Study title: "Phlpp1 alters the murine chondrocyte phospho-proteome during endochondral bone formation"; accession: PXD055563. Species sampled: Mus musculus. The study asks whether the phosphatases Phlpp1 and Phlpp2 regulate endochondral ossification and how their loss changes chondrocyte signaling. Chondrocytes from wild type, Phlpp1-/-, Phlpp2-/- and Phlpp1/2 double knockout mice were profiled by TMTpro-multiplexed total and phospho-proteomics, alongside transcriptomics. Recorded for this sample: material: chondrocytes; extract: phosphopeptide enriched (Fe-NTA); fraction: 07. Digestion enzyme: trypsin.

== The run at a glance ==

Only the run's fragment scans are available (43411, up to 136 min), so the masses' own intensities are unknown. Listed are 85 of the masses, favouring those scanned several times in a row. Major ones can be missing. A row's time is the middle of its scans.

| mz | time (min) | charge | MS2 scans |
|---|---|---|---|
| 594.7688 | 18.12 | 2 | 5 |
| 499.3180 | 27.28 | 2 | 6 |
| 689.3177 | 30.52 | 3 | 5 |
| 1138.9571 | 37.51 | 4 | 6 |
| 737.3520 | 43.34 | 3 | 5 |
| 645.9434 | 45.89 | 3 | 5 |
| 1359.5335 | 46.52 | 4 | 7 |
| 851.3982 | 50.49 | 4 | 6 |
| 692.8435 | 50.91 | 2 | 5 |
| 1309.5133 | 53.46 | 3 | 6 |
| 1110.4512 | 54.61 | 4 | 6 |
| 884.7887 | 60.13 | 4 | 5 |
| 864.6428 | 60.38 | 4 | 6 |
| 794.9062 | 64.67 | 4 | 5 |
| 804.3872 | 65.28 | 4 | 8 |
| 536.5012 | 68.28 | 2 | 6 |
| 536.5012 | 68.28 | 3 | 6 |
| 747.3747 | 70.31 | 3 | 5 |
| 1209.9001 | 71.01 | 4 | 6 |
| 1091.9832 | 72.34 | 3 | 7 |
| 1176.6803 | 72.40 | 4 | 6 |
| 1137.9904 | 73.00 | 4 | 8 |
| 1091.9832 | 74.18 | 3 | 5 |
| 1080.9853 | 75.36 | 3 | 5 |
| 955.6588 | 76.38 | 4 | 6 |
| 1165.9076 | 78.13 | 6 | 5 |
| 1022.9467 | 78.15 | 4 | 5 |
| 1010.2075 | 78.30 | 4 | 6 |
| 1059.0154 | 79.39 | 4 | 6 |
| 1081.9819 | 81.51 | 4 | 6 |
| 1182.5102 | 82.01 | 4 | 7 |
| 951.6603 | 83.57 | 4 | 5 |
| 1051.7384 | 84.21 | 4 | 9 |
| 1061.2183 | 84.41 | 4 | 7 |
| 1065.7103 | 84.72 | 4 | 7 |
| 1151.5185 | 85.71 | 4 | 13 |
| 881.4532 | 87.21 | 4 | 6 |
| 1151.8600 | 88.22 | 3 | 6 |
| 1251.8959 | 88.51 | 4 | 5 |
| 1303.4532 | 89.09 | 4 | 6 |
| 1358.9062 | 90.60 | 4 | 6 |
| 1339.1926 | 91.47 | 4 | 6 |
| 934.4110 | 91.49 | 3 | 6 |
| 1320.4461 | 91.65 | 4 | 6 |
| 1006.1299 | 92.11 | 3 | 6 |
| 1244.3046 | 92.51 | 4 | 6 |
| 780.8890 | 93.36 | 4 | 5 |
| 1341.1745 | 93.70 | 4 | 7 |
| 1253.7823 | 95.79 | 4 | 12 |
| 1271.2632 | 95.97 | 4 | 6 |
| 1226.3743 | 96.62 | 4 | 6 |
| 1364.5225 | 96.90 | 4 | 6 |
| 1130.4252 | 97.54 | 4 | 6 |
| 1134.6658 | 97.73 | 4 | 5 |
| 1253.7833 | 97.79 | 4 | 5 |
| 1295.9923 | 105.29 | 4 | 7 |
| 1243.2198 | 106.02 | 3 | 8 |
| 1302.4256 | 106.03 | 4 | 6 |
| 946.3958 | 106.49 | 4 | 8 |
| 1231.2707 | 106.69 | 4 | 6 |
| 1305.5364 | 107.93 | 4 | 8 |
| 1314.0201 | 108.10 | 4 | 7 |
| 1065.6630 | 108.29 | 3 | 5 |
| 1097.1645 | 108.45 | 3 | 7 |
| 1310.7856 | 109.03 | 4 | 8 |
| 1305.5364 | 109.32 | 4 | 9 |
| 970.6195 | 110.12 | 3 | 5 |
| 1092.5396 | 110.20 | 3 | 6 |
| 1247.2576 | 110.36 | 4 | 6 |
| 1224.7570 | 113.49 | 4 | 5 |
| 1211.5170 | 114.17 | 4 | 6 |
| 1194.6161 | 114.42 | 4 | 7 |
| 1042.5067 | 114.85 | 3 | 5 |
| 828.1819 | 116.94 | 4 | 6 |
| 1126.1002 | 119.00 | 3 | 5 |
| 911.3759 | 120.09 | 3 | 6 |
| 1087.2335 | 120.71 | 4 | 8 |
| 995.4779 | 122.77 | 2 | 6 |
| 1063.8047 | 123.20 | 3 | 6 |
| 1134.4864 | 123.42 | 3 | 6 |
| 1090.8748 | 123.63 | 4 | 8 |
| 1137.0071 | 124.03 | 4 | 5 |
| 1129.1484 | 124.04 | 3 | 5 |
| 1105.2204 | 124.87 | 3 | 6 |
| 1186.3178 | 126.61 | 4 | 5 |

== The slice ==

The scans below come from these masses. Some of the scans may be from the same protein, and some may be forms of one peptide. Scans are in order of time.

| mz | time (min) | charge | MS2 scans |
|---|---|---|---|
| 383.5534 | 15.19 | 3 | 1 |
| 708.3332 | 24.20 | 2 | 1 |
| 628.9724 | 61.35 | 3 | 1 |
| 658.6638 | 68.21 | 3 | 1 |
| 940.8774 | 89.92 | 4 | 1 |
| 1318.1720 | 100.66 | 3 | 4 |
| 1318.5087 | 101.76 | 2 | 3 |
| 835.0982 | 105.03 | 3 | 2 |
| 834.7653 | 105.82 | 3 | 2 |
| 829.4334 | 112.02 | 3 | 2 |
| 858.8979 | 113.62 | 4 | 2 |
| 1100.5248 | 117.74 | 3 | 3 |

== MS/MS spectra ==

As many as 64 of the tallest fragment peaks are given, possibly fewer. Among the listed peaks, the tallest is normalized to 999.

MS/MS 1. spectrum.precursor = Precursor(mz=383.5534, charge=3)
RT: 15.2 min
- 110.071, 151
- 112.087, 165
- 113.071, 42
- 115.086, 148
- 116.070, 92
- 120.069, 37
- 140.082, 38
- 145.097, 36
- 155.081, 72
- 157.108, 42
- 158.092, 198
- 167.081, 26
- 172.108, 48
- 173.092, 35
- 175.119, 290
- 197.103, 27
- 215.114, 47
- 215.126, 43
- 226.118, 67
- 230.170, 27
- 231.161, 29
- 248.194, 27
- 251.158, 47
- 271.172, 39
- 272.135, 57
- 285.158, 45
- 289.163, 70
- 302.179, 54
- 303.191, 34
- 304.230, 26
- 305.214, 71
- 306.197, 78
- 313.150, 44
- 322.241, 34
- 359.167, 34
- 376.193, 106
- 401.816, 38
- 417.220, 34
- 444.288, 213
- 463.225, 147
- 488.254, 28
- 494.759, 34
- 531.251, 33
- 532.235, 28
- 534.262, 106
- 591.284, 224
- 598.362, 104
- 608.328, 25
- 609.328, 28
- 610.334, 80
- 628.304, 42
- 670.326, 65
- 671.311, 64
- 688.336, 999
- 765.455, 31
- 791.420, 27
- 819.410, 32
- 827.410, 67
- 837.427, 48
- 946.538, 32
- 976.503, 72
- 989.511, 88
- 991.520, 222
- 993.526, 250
Ranking:
1. (+304.21)-RPGASSGGR, probability 99%
Source protein: Transmembrane protein 214 (Tmem214, Q8BM55)
Annotation:
112.087 R-NH3 immonium
155.081 internal-PG
157.108 y1-H2O
158.092 y1-NH3
175.119 y1
215.114 y2-NH3
226.118 internal-PGA
231.161 b1 2+
271.172 b2-NH3 2+
272.135 y3-NH3
289.163 y3
305.214 whole tag
313.150 internal-PGAS
359.167 y4-NH3
376.193 y4
463.225 y5
534.262 y6
591.284 y7
598.362 b3-NH3
670.326 y8-H2O
671.311 y8-NH3
688.336 y8

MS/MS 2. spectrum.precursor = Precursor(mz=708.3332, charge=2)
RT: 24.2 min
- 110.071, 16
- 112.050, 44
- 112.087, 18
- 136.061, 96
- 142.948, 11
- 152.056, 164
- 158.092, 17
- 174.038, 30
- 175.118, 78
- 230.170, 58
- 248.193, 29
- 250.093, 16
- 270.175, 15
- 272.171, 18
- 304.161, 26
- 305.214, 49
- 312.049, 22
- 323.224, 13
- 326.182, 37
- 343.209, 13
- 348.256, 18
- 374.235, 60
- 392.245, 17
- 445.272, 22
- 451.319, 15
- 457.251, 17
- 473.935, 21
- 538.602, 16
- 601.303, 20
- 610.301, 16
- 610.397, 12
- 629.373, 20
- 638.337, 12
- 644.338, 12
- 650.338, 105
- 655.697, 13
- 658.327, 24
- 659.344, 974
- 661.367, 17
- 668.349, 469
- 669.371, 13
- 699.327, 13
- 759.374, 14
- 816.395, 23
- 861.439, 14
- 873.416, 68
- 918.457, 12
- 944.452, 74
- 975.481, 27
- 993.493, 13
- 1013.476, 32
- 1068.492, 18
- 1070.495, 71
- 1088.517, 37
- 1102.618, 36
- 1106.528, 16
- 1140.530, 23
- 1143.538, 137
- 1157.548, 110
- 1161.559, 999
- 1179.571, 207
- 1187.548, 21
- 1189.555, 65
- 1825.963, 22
Ranking:
1. (+304.21)-S(+79.97)AGGTGGSGGPAR, probability 99%
Source protein: E3 ubiquitin-protein ligase TRIM47 (Trim47, Q8C0E3)
Annotation:
112.087 R-NH3 immonium
158.092 y1-NH3
175.118 y1
305.214 whole tag
326.182 y3-NH3
343.209 y3
445.272 b2-H3PO4
457.251 y5
601.303 y7
658.327 y8
659.344 prec-H3PO4 2+
699.327 prec-H2O 2+
759.374 y9
816.395 y10
861.439 b8-H3PO4
873.416 y11
918.457 b9-H3PO4
944.452 y12
975.481 b10-H3PO4

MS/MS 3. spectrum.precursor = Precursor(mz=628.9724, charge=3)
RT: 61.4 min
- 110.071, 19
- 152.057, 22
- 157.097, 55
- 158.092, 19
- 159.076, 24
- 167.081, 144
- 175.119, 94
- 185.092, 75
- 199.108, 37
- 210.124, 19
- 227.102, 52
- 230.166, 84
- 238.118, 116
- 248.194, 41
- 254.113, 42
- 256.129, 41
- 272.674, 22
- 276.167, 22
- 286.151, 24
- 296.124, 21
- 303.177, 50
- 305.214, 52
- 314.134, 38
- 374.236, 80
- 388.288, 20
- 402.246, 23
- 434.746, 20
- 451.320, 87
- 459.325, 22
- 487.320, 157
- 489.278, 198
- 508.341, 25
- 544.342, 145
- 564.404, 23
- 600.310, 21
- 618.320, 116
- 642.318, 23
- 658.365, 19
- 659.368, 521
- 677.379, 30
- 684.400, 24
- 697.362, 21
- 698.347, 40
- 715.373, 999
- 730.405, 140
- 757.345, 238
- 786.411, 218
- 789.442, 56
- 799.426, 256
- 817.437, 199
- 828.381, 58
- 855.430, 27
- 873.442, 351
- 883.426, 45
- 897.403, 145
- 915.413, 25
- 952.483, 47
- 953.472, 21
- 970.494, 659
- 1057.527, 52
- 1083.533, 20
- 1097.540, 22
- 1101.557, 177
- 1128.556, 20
Ranking:
1. (+304.21)-S(+79.97)LGDASPSAPESVGAR, probability 99%
Source protein: Dapper homolog 3 (Dact3, Q0PHV7)
Annotation:
157.097 internal-VG
158.092 y1-NH3
159.076 internal-AS
167.081 internal-SP-H2O
175.119 y1
185.092 internal-SP
199.108 internal-PE-CO
227.102 internal-PE
238.118 internal-ASP-H2O
256.129 internal-ASP
286.151 y3-NH3
296.124 internal-PES-H2O
303.177 y3
305.214 whole tag
314.134 internal-PES
402.246 y4
487.320 b2-H3PO4
489.278 y5
544.342 b3-H3PO4
600.310 y6-H2O
618.320 y6
642.318 b3
659.368 b4-H3PO4
697.362 y7-H2O
698.347 y7-NH3
715.373 y7
730.405 b5-H3PO4
757.345 b4
786.411 y8
817.437 b6-H3PO4
828.381 b5
855.430 y9-H2O
873.442 y9
897.403 b6-H2O
915.413 b6
952.483 y10-H2O
953.472 y10-NH3
970.494 y10
1057.527 y11
1128.556 y12

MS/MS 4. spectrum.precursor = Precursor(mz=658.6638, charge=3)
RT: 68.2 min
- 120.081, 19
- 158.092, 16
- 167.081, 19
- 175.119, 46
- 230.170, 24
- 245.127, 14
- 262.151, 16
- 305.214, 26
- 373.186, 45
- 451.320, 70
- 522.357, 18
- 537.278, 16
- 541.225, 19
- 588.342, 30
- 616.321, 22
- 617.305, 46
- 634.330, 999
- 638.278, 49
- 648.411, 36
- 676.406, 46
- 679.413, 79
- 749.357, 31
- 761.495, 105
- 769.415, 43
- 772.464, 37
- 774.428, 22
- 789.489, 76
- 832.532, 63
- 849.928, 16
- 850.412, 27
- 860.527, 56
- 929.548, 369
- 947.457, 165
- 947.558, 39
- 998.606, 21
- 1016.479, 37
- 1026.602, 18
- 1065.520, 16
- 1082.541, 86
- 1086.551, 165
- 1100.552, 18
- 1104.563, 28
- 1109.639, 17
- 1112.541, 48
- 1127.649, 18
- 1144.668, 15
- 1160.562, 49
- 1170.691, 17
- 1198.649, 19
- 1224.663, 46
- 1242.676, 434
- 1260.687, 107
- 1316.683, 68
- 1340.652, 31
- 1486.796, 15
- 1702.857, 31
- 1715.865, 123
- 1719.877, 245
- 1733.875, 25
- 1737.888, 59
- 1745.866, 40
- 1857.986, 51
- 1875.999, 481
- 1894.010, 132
Ranking:
1. (+304.21)-RSGALAS(+79.97)PTDPFQSR, probability 99%
Source protein: E3 ubiquitin-protein ligase TRIM47 (Trim47, Q8C0E3)
Annotation:
120.081 F immonium
158.092 y1-NH3
175.119 y1
245.127 y2-NH3
262.151 y2
305.214 whole tag
373.186 y3-NH3
537.278 y4
588.342 b3-NH3
616.321 y5-H2O
617.305 y5-NH3
634.330 y5
648.411 a4
676.406 b4
749.357 y6
761.495 a5
772.464 b5-NH3
789.489 b5
832.532 a6
850.412 y7
860.527 b6
929.548 b7-H3PO4
947.457 y8
1016.479 y9-H3PO4
1026.602 b8-H3PO4
1127.649 b9-H3PO4
1242.676 b10-H3PO4
1340.652 b10
1486.796 b12-H3PO4

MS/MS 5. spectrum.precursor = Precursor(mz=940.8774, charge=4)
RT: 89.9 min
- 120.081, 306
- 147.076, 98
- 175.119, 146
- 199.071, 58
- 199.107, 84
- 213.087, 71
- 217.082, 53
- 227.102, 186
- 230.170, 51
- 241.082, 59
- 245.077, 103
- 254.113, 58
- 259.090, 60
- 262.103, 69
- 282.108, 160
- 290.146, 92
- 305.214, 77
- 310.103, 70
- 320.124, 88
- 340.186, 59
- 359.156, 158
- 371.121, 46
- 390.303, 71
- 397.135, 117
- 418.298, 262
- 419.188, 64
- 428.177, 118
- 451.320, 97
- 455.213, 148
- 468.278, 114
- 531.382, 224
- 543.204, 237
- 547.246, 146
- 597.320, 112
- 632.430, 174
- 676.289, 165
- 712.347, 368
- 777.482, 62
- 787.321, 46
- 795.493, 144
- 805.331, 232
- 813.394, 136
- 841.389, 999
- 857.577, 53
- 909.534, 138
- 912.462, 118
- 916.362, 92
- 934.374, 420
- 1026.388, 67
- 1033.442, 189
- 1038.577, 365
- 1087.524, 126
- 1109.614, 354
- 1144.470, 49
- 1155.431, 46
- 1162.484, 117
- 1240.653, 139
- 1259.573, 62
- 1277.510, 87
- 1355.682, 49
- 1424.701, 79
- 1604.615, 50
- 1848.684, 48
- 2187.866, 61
Ranking:
1. (+304.21)-YEDEVFGDSEPELDEES(+79.97)EDEVEEEQEDR, probability 80%
2. (+304.21)-YEDEVFGDS(+79.97)EPELDEESEDEVEEEQEDR, probability 15%
Same sequence; the site is what is uncertain.
Source protein: Ras GTPase-activating protein-binding protein 2 (G3bp2, P97379)
Annotation (top candidate):
120.081 F immonium
175.119 y1
199.071 internal-SE-H2O
199.107 internal-EP-CO
217.082 internal-SE
227.102 internal-EP
241.082 internal-EE-H2O
245.077 internal-ED
259.090 internal-EE
290.146 y2
305.214 whole tag
320.124 internal-FGD
340.186 internal-PEL
419.188 y3
455.213 internal-PELD
468.278 b1
547.246 y4
597.320 b2
676.289 y5
712.347 b3
787.321 y6-H2O
805.331 y6
813.394 a4
841.389 b4
916.362 y7-H2O
934.374 y7
1033.442 y8
1087.524 b6
1144.470 y9-H2O
1162.484 y9
1259.573 b8
1277.510 y10
1604.615 y13-H3PO4
1848.684 y15-H3PO4
2187.866 y18-H3PO4

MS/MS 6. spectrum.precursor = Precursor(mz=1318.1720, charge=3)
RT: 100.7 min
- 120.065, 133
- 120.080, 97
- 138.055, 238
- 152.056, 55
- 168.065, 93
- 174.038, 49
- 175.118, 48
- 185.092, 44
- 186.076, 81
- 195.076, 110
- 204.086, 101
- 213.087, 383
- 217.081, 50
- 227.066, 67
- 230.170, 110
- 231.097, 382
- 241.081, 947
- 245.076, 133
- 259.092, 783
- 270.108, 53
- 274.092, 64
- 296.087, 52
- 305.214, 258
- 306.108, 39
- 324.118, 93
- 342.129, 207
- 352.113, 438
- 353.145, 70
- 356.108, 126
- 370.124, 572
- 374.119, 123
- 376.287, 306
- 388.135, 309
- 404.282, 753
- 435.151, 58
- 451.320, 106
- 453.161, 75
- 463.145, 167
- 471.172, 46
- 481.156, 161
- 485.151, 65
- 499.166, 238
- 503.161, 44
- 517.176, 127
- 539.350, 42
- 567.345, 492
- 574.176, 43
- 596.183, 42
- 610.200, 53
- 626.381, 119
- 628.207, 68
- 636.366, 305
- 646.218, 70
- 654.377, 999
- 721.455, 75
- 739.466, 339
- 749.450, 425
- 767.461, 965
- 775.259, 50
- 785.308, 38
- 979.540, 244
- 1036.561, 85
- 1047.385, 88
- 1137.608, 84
Ranking:
1. (+304.21)-VYSLPDGTFS(+79.97)SEEDEEDEEEEEEEEEEEET, probability 45%
2. (+304.21)-VYSLPDGTFSS(+79.97)EEDEEDEEEEEEEEEEEET, probability 30%
3. (+304.21)-VYSLPDGTFSSEEDEEDEEEEEEEEEEEET(+79.97), probability 10%
Same sequence; the site is what is uncertain.
Source protein: Eukaryotic translation initiation factor 3 subunit D (Eif3d, O70194)
Annotation (top candidate):
120.065 y1
120.080 F immonium
185.092 internal-PD-CO
213.087 internal-PD
217.081 internal-SE
227.066 internal-ED-H2O
231.097 y2-H2O
241.081 internal-EE-H2O
245.076 internal-ED
259.092 internal-EE
270.108 internal-PDG
305.214 whole tag
356.108 internal-EED-H2O
370.124 internal-EEE-H2O
374.119 internal-EED
376.287 a1
388.135 internal-EEE
404.282 b1
503.161 internal-EEDE
517.176 internal-EEEE
539.350 a2
567.345 b2
626.381 a3
636.366 b3-H2O
654.377 b3
739.466 a4
749.450 b4-H2O
767.461 b4
979.540 b6
1036.561 b7
1137.608 b8

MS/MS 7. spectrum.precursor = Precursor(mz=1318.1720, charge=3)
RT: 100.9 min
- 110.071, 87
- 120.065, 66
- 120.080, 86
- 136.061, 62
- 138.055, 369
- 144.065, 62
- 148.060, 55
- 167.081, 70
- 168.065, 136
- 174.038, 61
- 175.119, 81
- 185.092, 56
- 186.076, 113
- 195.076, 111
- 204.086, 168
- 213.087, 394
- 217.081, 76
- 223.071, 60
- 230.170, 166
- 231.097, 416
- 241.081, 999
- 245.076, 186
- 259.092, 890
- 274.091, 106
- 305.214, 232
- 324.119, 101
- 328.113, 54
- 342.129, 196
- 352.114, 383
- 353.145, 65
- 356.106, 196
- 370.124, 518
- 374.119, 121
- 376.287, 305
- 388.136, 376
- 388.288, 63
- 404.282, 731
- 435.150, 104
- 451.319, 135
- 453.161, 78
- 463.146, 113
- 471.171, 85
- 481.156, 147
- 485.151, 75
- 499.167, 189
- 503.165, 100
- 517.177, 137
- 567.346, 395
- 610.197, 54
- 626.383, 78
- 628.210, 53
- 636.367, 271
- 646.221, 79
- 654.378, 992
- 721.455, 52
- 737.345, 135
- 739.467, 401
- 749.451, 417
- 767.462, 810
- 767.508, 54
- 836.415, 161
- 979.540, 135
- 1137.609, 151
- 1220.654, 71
Ranking:
1. (+304.21)-VYSLPDGTFS(+79.97)SEEDEEDEEEEEEEEEEEET, probability 25%
2. (+304.21)-VYSLPDGTFSS(+79.97)EEDEEDEEEEEEEEEEEET, probability 20%
3. (+304.21)-VYSLPDGTFSSEEDEEDEEEEEEEEEEEET(+79.97), probability 15%
Same sequence; the site is what is uncertain.
Source protein: Eukaryotic translation initiation factor 3 subunit D (Eif3d, O70194), if the peptide is right
Annotation (top candidate):
120.065 y1
120.080 F immonium
231.097 y2-H2O
305.214 whole tag
356.106 internal-EED-H2O
370.124 internal-EEE-H2O
374.119 internal-EED
376.287 a1
388.136 internal-EEE
404.282 b1
503.165 internal-EEDE
517.177 internal-EEEE
567.346 b2
626.383 a3
636.367 b3-H2O
654.378 b3
739.467 a4
749.451 b4-H2O
767.462 b4
979.540 b6
1137.609 b8

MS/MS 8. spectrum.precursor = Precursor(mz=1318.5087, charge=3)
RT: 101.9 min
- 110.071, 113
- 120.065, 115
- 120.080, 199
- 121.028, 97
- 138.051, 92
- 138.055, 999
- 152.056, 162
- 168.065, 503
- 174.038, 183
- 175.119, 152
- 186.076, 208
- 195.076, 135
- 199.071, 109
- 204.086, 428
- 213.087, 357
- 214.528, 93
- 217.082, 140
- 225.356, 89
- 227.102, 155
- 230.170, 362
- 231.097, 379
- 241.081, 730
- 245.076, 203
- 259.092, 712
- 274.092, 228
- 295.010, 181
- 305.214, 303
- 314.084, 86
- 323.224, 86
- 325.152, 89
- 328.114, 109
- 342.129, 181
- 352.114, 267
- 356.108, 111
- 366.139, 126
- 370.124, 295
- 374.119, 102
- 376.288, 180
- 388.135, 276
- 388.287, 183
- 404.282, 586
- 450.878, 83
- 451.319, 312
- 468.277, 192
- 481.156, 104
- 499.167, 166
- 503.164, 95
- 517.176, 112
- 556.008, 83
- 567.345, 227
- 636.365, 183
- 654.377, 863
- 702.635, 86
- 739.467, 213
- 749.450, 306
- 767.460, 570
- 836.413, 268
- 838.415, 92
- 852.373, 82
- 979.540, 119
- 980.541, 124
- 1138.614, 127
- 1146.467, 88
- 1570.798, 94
Ranking:
1. (+304.21)-VYSLPDGTFS(+79.97)SEEDEEDEEEEEEEEEEEET picked at isotope +1, probability 20%
2. (+304.21)-VYSLPDGT(+79.97)FSSEEDEEDEEEEEEEEEEEET picked at isotope +1, probability 20%
3. (+304.21)-VYSLPDGTFSS(+79.97)EEDEEDEEEEEEEEEEEET picked at isotope +1, probability 15%
4. (+304.21)-VYSLPDGTFSSEEDEEDEEEEEEEEEEEET(+79.97) picked at isotope +1, probability 5%
Same sequence; the site is what is uncertain.
Source protein: Eukaryotic translation initiation factor 3 subunit D (Eif3d, O70194), if the peptide is right
Annotation (top candidate):
120.065 y1
120.080 F immonium
231.097 y2-H2O
305.214 whole tag
356.108 internal-EED-H2O
370.124 internal-EEE-H2O
374.119 internal-EED
376.288 a1
388.135 internal-EEE
404.282 b1
503.164 internal-EEDE
517.176 internal-EEEE
567.345 b2
636.365 b3-H2O
654.377 b3
739.467 a4
749.450 b4-H2O
767.460 b4
979.540 b6
980.541 b6 M+1

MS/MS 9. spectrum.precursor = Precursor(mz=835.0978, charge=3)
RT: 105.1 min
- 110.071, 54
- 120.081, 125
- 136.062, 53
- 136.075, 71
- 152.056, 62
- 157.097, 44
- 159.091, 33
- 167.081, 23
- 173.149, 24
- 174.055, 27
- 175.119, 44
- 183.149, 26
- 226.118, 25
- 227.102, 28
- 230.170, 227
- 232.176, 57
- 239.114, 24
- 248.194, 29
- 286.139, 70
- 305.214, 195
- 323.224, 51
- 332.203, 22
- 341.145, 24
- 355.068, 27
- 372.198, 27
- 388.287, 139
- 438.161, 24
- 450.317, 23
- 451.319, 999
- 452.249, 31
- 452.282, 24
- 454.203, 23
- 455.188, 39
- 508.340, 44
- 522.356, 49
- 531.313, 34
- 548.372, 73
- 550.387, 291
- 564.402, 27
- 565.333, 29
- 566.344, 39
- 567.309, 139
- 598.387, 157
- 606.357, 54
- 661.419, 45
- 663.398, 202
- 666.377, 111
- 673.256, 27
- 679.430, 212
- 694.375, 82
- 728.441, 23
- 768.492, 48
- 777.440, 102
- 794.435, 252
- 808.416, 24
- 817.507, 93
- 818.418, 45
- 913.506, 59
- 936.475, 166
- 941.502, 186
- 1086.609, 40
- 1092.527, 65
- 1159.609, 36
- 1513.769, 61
Ranking:
1. (+304.21)-M(+15.99)LENQSS(+79.97)LLSGSSGIFK(+304.21) picked at isotope +1, probability 50%
2. (+304.21)-M(+15.99)LENQS(+79.97)SLLSGSSGIFK(+304.21) picked at isotope +1, probability 40%
Same sequence; the site is what is uncertain.
Source protein: Monocarboxylate transporter 10 (Slc16a10, Q3U9N9)
Annotation (top candidate):
120.081 F immonium
305.214 whole tag
451.319 y1
452.249 b1
565.333 b2
598.387 y2
666.377 a3
694.375 b3
768.492 y4
808.416 b4
936.475 b5
1086.609 y8
1092.527 b7-H3PO4

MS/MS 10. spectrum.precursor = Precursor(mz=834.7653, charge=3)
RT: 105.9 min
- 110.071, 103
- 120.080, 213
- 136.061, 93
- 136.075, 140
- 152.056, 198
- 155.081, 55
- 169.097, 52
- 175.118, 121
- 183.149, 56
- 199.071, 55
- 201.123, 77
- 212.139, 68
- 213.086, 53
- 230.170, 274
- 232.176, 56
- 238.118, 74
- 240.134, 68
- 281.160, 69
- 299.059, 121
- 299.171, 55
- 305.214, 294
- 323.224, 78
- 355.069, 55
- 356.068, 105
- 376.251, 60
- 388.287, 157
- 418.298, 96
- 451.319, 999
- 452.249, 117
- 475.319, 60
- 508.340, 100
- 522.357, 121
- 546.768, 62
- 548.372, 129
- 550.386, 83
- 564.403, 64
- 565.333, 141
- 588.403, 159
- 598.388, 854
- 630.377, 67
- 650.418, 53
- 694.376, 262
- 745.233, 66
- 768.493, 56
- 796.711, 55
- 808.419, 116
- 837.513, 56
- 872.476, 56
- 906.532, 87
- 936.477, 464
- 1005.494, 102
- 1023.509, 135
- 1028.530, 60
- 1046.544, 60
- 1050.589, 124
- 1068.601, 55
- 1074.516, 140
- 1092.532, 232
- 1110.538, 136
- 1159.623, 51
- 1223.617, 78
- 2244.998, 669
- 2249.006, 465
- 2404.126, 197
Ranking:
1. (+304.21)-M(+15.99)LENQSSLLSGSS(+79.97)GIFK(+304.21), probability 65%
2. (+304.21)-M(+15.99)LENQSSLLSGS(+79.97)SGIFK(+304.21), probability 15%
3. (+304.21)-M(+15.99)LENQSSLLS(+79.97)GSSGIFK(+304.21), probability 15%
Same sequence; the site is what is uncertain.
Source protein: Monocarboxylate transporter 10 (Slc16a10, Q3U9N9)
Annotation (top candidate):
120.080 F immonium
201.123 internal-SL
305.214 whole tag
451.319 y1
452.249 b1
565.333 b2
598.388 y2
630.377 b3-CH4SO
694.376 b3
768.493 y4
808.419 b4
837.513 y5-H3PO4
872.476 b5-CH4SO
936.477 b5
1005.494 b6-H2O
1023.509 b6
1046.544 b7-CH4SO
1068.601 y8-H3PO4
1092.532 b7-H2O
1110.538 b7
1159.623 b8-CH4SO
1223.617 b8

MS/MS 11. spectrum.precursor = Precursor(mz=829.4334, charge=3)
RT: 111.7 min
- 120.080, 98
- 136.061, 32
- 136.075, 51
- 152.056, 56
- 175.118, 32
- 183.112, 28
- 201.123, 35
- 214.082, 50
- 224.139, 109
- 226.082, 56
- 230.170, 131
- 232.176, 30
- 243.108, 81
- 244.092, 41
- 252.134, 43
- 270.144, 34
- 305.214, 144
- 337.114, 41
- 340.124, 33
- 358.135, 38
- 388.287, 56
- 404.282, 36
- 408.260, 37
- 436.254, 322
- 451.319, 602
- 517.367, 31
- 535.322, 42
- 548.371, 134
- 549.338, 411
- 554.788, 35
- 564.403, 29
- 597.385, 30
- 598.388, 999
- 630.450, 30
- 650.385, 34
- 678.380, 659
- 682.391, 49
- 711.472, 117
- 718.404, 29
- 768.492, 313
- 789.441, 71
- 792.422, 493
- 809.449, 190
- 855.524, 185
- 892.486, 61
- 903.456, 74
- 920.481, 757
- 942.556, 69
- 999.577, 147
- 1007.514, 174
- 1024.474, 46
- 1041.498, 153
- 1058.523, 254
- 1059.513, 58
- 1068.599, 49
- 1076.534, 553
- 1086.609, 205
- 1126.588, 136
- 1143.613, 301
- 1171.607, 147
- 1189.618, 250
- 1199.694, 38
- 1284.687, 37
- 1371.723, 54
Ranking:
1. (+304.21)-MLENQSS(+79.97)LLSGSSGIFK(+304.21), probability 98%
Source protein: Monocarboxylate transporter 10 (Slc16a10, Q3U9N9)
Annotation:
120.080 F immonium
183.112 internal-LS-H2O
201.123 internal-LS
226.082 internal-EN-H2O
243.108 internal-NQ
244.092 internal-EN
305.214 whole tag
408.260 a1
436.254 b1
451.319 y1
549.338 b2
598.388 y2
650.385 a3
678.380 b3
711.472 y3
768.492 y4
792.422 b4
855.524 y5
892.486 a5
903.456 b5-NH3
920.481 b5
942.556 y6
999.577 y7
1007.514 b6
1068.599 y8-H2O
1076.534 b7-H3PO4
1086.609 y8
1189.618 b8-H3PO4
1199.694 y9

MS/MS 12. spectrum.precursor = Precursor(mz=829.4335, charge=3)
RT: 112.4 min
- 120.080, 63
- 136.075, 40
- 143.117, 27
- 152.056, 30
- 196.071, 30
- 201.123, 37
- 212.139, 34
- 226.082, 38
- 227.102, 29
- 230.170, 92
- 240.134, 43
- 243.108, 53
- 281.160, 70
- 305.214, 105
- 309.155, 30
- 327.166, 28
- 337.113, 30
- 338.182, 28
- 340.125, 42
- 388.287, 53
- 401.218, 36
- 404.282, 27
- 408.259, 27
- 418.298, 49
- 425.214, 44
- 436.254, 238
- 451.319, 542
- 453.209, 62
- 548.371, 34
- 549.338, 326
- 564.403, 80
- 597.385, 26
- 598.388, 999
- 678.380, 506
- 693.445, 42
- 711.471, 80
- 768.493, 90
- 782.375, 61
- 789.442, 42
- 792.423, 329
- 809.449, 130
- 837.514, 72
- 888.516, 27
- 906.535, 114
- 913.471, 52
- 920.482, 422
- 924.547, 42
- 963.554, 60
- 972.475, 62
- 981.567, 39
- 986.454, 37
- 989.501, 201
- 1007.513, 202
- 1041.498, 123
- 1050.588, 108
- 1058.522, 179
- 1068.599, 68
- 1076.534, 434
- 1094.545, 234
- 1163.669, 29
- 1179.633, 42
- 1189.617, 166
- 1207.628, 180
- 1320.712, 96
The same precursor as scan 11. A modification may sit on another residue here, which would move the fragments between the two sites. Recurring here: that scan's b3, b4, b5, b6, y1, y2, y3 and y4.
Ranking:
1. (+304.21)-MLENQSSLLSGSS(+79.97)GIFK(+304.21), probability 80%
2. (+304.21)-MLENQSSLLSGS(+79.97)SGIFK(+304.21), probability 15%
Same sequence; the site is what is uncertain.
Source protein: Monocarboxylate transporter 10 (Slc16a10, Q3U9N9)
Annotation (top candidate):
120.080 F immonium
201.123 internal-SL
243.108 internal-NQ
305.214 whole tag
408.259 a1
436.254 b1
451.319 y1
549.338 b2
598.388 y2
678.380 b3
711.471 y3
768.493 y4
792.423 b4
837.514 y5-H3PO4
920.482 b5
924.547 y6-H3PO4
981.567 y7-H3PO4
989.501 b6-H2O
1007.513 b6
1068.599 y8-H3PO4
1076.534 b7-H2O
1094.545 b7
1179.633 a8
1189.617 b8-H2O
1207.628 b8
1320.712 b9

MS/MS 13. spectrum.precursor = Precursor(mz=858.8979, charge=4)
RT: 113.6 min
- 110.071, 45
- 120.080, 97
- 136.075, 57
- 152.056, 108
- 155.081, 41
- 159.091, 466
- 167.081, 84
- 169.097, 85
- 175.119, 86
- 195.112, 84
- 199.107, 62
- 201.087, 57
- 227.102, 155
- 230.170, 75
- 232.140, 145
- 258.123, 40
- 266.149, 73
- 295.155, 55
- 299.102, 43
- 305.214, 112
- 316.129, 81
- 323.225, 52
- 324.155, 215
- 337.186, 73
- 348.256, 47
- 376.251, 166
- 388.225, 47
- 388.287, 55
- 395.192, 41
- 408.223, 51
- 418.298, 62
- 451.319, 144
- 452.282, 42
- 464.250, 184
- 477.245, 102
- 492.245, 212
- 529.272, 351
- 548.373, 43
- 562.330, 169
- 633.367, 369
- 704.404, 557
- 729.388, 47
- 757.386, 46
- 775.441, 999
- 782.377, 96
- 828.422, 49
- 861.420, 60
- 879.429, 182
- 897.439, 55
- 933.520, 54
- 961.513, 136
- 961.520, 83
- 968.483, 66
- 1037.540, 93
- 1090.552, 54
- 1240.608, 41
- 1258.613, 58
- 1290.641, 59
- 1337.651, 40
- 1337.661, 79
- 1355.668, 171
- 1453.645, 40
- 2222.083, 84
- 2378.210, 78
Ranking:
1. (+304.21)-AWAAAWEAEVPPEPAPPAAAS(+79.97)PPSS(+79.97)PAEGR picked at isotope +1, probability 65%
2. (+304.21)-AWAAAWEAEVPPEPAPPAAAS(+79.97)PPS(+79.97)SPAEGR picked at isotope +1, probability 25%
Same sequence; the site is what is uncertain.
Source protein: Dapper homolog 3 (Dact3, Q0PHV7)
Annotation (top candidate):
159.091 W immonium
169.097 internal-PA
175.119 y1
195.112 internal-PP
199.107 internal-PE-CO
201.087 internal-EA
227.102 internal-PE
232.140 y2
258.123 internal-WA
266.149 internal-PAP
305.214 whole tag
316.129 internal-WE
324.155 internal-PPE
337.186 internal-APPA
348.256 a1
376.251 b1
395.192 internal-PEPA
408.223 internal-PPAAA
492.245 internal-PPEPA
529.272 y5
562.330 b2
633.367 b3
704.404 b4
775.441 b5
782.377 y8-H3PO4
879.429 y9-H3PO4
933.520 a6
961.520 b6
1090.552 b7
1290.641 b9
1453.645 y15-H3PO4

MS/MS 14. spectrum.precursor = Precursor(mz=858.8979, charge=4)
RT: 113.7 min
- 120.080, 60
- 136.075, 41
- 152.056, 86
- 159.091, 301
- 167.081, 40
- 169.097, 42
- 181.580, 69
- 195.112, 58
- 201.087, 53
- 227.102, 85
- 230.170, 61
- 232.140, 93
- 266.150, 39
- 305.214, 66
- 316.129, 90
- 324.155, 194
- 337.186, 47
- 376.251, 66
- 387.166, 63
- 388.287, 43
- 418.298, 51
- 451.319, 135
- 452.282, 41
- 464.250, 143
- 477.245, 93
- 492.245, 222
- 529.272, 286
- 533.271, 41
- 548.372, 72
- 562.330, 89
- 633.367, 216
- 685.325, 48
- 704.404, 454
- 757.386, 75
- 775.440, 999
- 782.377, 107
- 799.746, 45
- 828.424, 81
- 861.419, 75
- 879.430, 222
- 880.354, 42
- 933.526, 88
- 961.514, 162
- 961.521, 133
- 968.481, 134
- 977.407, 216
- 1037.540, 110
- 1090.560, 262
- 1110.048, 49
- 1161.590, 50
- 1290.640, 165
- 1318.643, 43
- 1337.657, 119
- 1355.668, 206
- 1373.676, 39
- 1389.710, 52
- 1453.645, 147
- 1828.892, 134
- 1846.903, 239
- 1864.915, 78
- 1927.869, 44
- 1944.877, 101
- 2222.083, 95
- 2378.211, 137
Ranking:
1. (+304.21)-AWAAAWEAEVPPEPAPPAAAS(+79.97)PPSS(+79.97)PAEGR picked at isotope +1, probability 80%
2. (+304.21)-AWAAAWEAEVPPEPAPPAAAS(+79.97)PPS(+79.97)SPAEGR picked at isotope +1, probability 20%
Same sequence; the site is what is uncertain.
Source protein: Dapper homolog 3 (Dact3, Q0PHV7)
Annotation (top candidate):
159.091 W immonium
169.097 internal-PA
195.112 internal-PP
201.087 internal-EA
227.102 internal-PE
232.140 y2
266.150 internal-PAP
305.214 whole tag
316.129 internal-WE
324.155 internal-PPE
337.186 internal-APPA
376.251 b1
387.166 internal-AWE
492.245 internal-PPEPA
529.272 y5
562.330 b2
633.367 b3
685.325 y7-H3PO4
704.404 b4
775.440 b5
782.377 y8-H3PO4
879.430 y9-H3PO4
880.354 y8
933.526 a6
961.521 b6
977.407 y9
1090.560 b7
1161.590 b8
1290.640 b9
1389.710 b10
1453.645 y15-H3PO4
1944.877 y20-H3PO4

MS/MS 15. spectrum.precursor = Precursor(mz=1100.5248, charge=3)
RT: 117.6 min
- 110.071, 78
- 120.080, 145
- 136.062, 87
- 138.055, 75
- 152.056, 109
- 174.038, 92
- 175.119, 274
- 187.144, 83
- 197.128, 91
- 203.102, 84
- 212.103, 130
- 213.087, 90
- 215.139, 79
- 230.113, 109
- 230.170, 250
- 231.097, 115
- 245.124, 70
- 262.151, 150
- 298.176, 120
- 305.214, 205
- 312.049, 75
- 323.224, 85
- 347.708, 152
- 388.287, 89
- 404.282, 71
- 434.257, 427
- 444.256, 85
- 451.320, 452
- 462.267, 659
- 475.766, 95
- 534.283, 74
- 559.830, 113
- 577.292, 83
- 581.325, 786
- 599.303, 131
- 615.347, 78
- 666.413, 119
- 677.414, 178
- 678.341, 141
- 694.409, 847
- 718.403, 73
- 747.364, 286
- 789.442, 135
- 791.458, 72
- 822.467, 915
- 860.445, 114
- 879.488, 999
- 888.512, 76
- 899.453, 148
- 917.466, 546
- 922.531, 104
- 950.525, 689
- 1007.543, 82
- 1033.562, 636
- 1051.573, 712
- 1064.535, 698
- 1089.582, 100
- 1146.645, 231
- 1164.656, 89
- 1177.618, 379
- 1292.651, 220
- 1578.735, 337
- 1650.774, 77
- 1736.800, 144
Ranking:
1. (+304.21)-EFLQGATITEASAGNDDIFGLS(+79.97)TDSLSR, probability 98%
Source protein: Rab-3A-interacting protein (Rab3ip, Q68EF0)
Annotation:
120.080 F immonium
175.119 y1
187.144 internal-TI-CO
197.128 internal-TI-H2O
203.102 internal-TE-CO
212.103 internal-GAT-H2O
213.087 internal-TE-H2O
215.139 internal-TI
230.113 internal-GAT
231.097 internal-TE
245.124 y2-NH3
262.151 y2
305.214 whole tag
434.257 b1
444.256 y4-H2O
462.267 y4
577.292 y5
581.325 b2
666.413 a3
678.341 y6
694.409 b3
747.364 y7-H3PO4
822.467 b4
860.445 y8-H3PO4
879.488 b5
917.466 y9-H3PO4
922.531 a6
950.525 b6
1033.562 b7-H2O
1051.573 b7
1064.535 y10-H3PO4
1146.645 b8-H2O
1164.656 b8
1177.618 y11-H3PO4
1292.651 y12-H3PO4
1578.735 y15-H3PO4
1736.800 y17-H3PO4

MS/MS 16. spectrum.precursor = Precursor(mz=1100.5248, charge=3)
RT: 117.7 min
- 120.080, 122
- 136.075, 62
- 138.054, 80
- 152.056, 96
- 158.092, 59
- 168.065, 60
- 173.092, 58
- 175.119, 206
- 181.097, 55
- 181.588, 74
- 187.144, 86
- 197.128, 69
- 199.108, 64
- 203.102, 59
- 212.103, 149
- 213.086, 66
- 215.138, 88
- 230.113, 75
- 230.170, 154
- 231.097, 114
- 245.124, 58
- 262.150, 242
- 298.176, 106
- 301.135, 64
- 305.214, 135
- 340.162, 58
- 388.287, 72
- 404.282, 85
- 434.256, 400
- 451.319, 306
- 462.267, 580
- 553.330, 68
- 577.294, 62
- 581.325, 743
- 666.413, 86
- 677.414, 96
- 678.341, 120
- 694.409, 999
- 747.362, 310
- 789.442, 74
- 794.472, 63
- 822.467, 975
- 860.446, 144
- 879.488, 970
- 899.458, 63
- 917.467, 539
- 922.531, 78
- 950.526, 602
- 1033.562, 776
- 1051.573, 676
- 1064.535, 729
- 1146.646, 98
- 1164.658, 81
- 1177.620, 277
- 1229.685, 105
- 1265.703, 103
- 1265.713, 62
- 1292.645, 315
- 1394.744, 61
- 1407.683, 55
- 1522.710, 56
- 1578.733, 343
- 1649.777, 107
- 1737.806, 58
Same precursor as scan 15 and at about the same time. Shared peaks include that scan's b6, b7, b8, y1, y2, y4, y5 and y6.
Ranking:
1. (+304.21)-EFLQGATITEASAGNDDIFGLS(+79.97)TDSLSR, probability 98%
Source protein: Rab-3A-interacting protein (Rab3ip, Q68EF0)
Annotation:
120.080 F immonium
158.092 y1-NH3
173.092 internal-AT
175.119 y1
187.144 internal-TI-CO
197.128 internal-TI-H2O
203.102 internal-TE-CO
212.103 internal-GAT-H2O
213.086 internal-TE-H2O
215.138 internal-TI
230.113 internal-GAT
231.097 internal-TE
245.124 y2-NH3
262.150 y2
305.214 whole tag
434.256 b1
462.267 y4
553.330 a2
577.294 y5
581.325 b2
666.413 a3
678.341 y6
694.409 b3
747.362 y7-H3PO4
794.472 a4
822.467 b4
860.446 y8-H3PO4
879.488 b5
917.467 y9-H3PO4
922.531 a6
950.526 b6
1033.562 b7-H2O
1051.573 b7
1064.535 y10-H3PO4
1146.646 b8-H2O
1164.658 b8
1177.620 y11-H3PO4
1265.703 b9
1292.645 y12-H3PO4
1394.744 b10
1407.683 y13-H3PO4
1578.733 y15-H3PO4
1649.777 y16-H3PO4

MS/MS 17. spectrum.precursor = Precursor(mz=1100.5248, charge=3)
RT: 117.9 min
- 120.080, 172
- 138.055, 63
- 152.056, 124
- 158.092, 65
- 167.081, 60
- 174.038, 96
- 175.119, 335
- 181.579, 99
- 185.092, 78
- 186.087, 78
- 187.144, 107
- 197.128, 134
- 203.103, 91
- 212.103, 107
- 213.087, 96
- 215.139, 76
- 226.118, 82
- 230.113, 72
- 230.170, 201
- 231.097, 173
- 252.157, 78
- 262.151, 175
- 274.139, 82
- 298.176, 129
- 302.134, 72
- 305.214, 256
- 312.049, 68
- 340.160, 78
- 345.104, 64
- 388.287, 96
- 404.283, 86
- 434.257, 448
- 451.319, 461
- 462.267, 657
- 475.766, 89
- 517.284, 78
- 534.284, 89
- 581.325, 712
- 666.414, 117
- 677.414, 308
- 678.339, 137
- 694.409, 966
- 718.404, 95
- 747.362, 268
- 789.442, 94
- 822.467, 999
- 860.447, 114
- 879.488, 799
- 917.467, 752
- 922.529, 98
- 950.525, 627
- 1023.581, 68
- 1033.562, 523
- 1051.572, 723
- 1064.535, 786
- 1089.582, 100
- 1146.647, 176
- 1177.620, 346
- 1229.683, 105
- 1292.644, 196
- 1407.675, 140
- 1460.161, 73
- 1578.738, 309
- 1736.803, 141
The same precursor as scan 15 and at about the same time. Recurring here: that scan's b4, b5, b6, b7, y1, y2, y4 and y6.
Ranking:
1. (+304.21)-EFLQGATITEASAGNDDIFGLS(+79.97)TDSLSR, probability 98%
Source protein: Rab-3A-interacting protein (Rab3ip, Q68EF0)
Annotation:
120.080 F immonium
158.092 y1-NH3
175.119 y1
186.087 internal-QG
187.144 internal-TI-CO
197.128 internal-TI-H2O
203.103 internal-TE-CO
212.103 internal-GAT-H2O
213.087 internal-TE-H2O
215.139 internal-TI
230.113 internal-GAT
231.097 internal-TE
262.151 y2
302.134 internal-TEA
305.214 whole tag
345.104 internal-NDD
434.257 b1
462.267 y4
581.325 b2
666.414 a3
678.339 y6
694.409 b3
747.362 y7-H3PO4
822.467 b4
860.447 y8-H3PO4
879.488 b5
917.467 y9-H3PO4
922.529 a6
950.525 b6
1023.581 a7
1033.562 b7-H2O
1051.572 b7
1064.535 y10-H3PO4
1146.647 b8-H2O
1177.620 y11-H3PO4
1292.644 y12-H3PO4
1407.675 y13-H3PO4
1578.738 y15-H3PO4
1736.803 y17-H3PO4

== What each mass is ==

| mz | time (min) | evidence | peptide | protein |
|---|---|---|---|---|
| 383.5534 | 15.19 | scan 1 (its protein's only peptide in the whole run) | (+304.21)-RPGASSGGR | Tmem214 (rests on one peptide) |
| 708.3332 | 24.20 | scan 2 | (+304.21)-S(+79.97)AGGTGGSGGPAR | Trim47 |
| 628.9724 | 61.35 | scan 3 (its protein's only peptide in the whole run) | (+304.21)-S(+79.97)LGDASPSAPESVGAR | Dact3 (rests on one peptide) |
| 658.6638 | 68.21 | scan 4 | (+304.21)-RSGALAS(+79.97)PTDPFQSR | Trim47 |
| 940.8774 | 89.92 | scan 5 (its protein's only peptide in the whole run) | (+304.21)-YEDEVFGDSEPELDEES(+79.97)EDEVEEEQEDR (site uncertain) | G3bp2 (rests on one peptide) |
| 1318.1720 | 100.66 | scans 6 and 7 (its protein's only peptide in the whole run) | (+304.21)-VYSLPDGTFS(+79.97)SEEDEEDEEEEEEEEEEEET (site uncertain) | Eif3d (rests on one peptide) |
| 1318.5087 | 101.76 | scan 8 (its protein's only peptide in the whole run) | (+304.21)-VYSLPDGTFS(+79.97)SEEDEEDEEEEEEEEEEEET picked at isotope +1 (only a guess) | Eif3d, if the peptide is right (rests on one peptide) |
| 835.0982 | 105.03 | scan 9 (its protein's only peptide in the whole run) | (+304.21)-M(+15.99)LENQSS(+79.97)LLSGSSGIFK(+304.21) picked at isotope +1 (site uncertain) | Slc16a10 (rests on one peptide) |
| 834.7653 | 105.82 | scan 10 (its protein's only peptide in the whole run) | (+304.21)-M(+15.99)LENQSSLLSGSS(+79.97)GIFK(+304.21) (site uncertain) | Slc16a10 (rests on one peptide) |
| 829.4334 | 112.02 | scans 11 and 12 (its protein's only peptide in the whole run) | (+304.21)-MLENQSS(+79.97)LLSGSSGIFK(+304.21) | Slc16a10 (rests on one peptide) |
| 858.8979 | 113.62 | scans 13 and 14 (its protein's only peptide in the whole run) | (+304.21)-AWAAAWEAEVPPEPAPPAAAS(+79.97)PPSS(+79.97)PAEGR picked at isotope +1 (site uncertain) | Dact3 (rests on one peptide) |
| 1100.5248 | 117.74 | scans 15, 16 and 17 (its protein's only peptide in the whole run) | (+304.21)-EFLQGATITEASAGNDDIFGLS(+79.97)TDSLSR | Rab3ip (rests on one peptide) |

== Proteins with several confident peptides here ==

- Scans 2 and 4: 2 peptides of E3 ubiquitin-protein ligase TRIM47 (Trim47, Q8C0E3). These scans cover residues 41-53 and 585-599 of its 641 residues.
- Scans 3, 13 and 14: 2 peptides of Dapper homolog 3 (Dact3, Q0PHV7). These scans cover residues 165-180 and 307-336 of its 610 residues.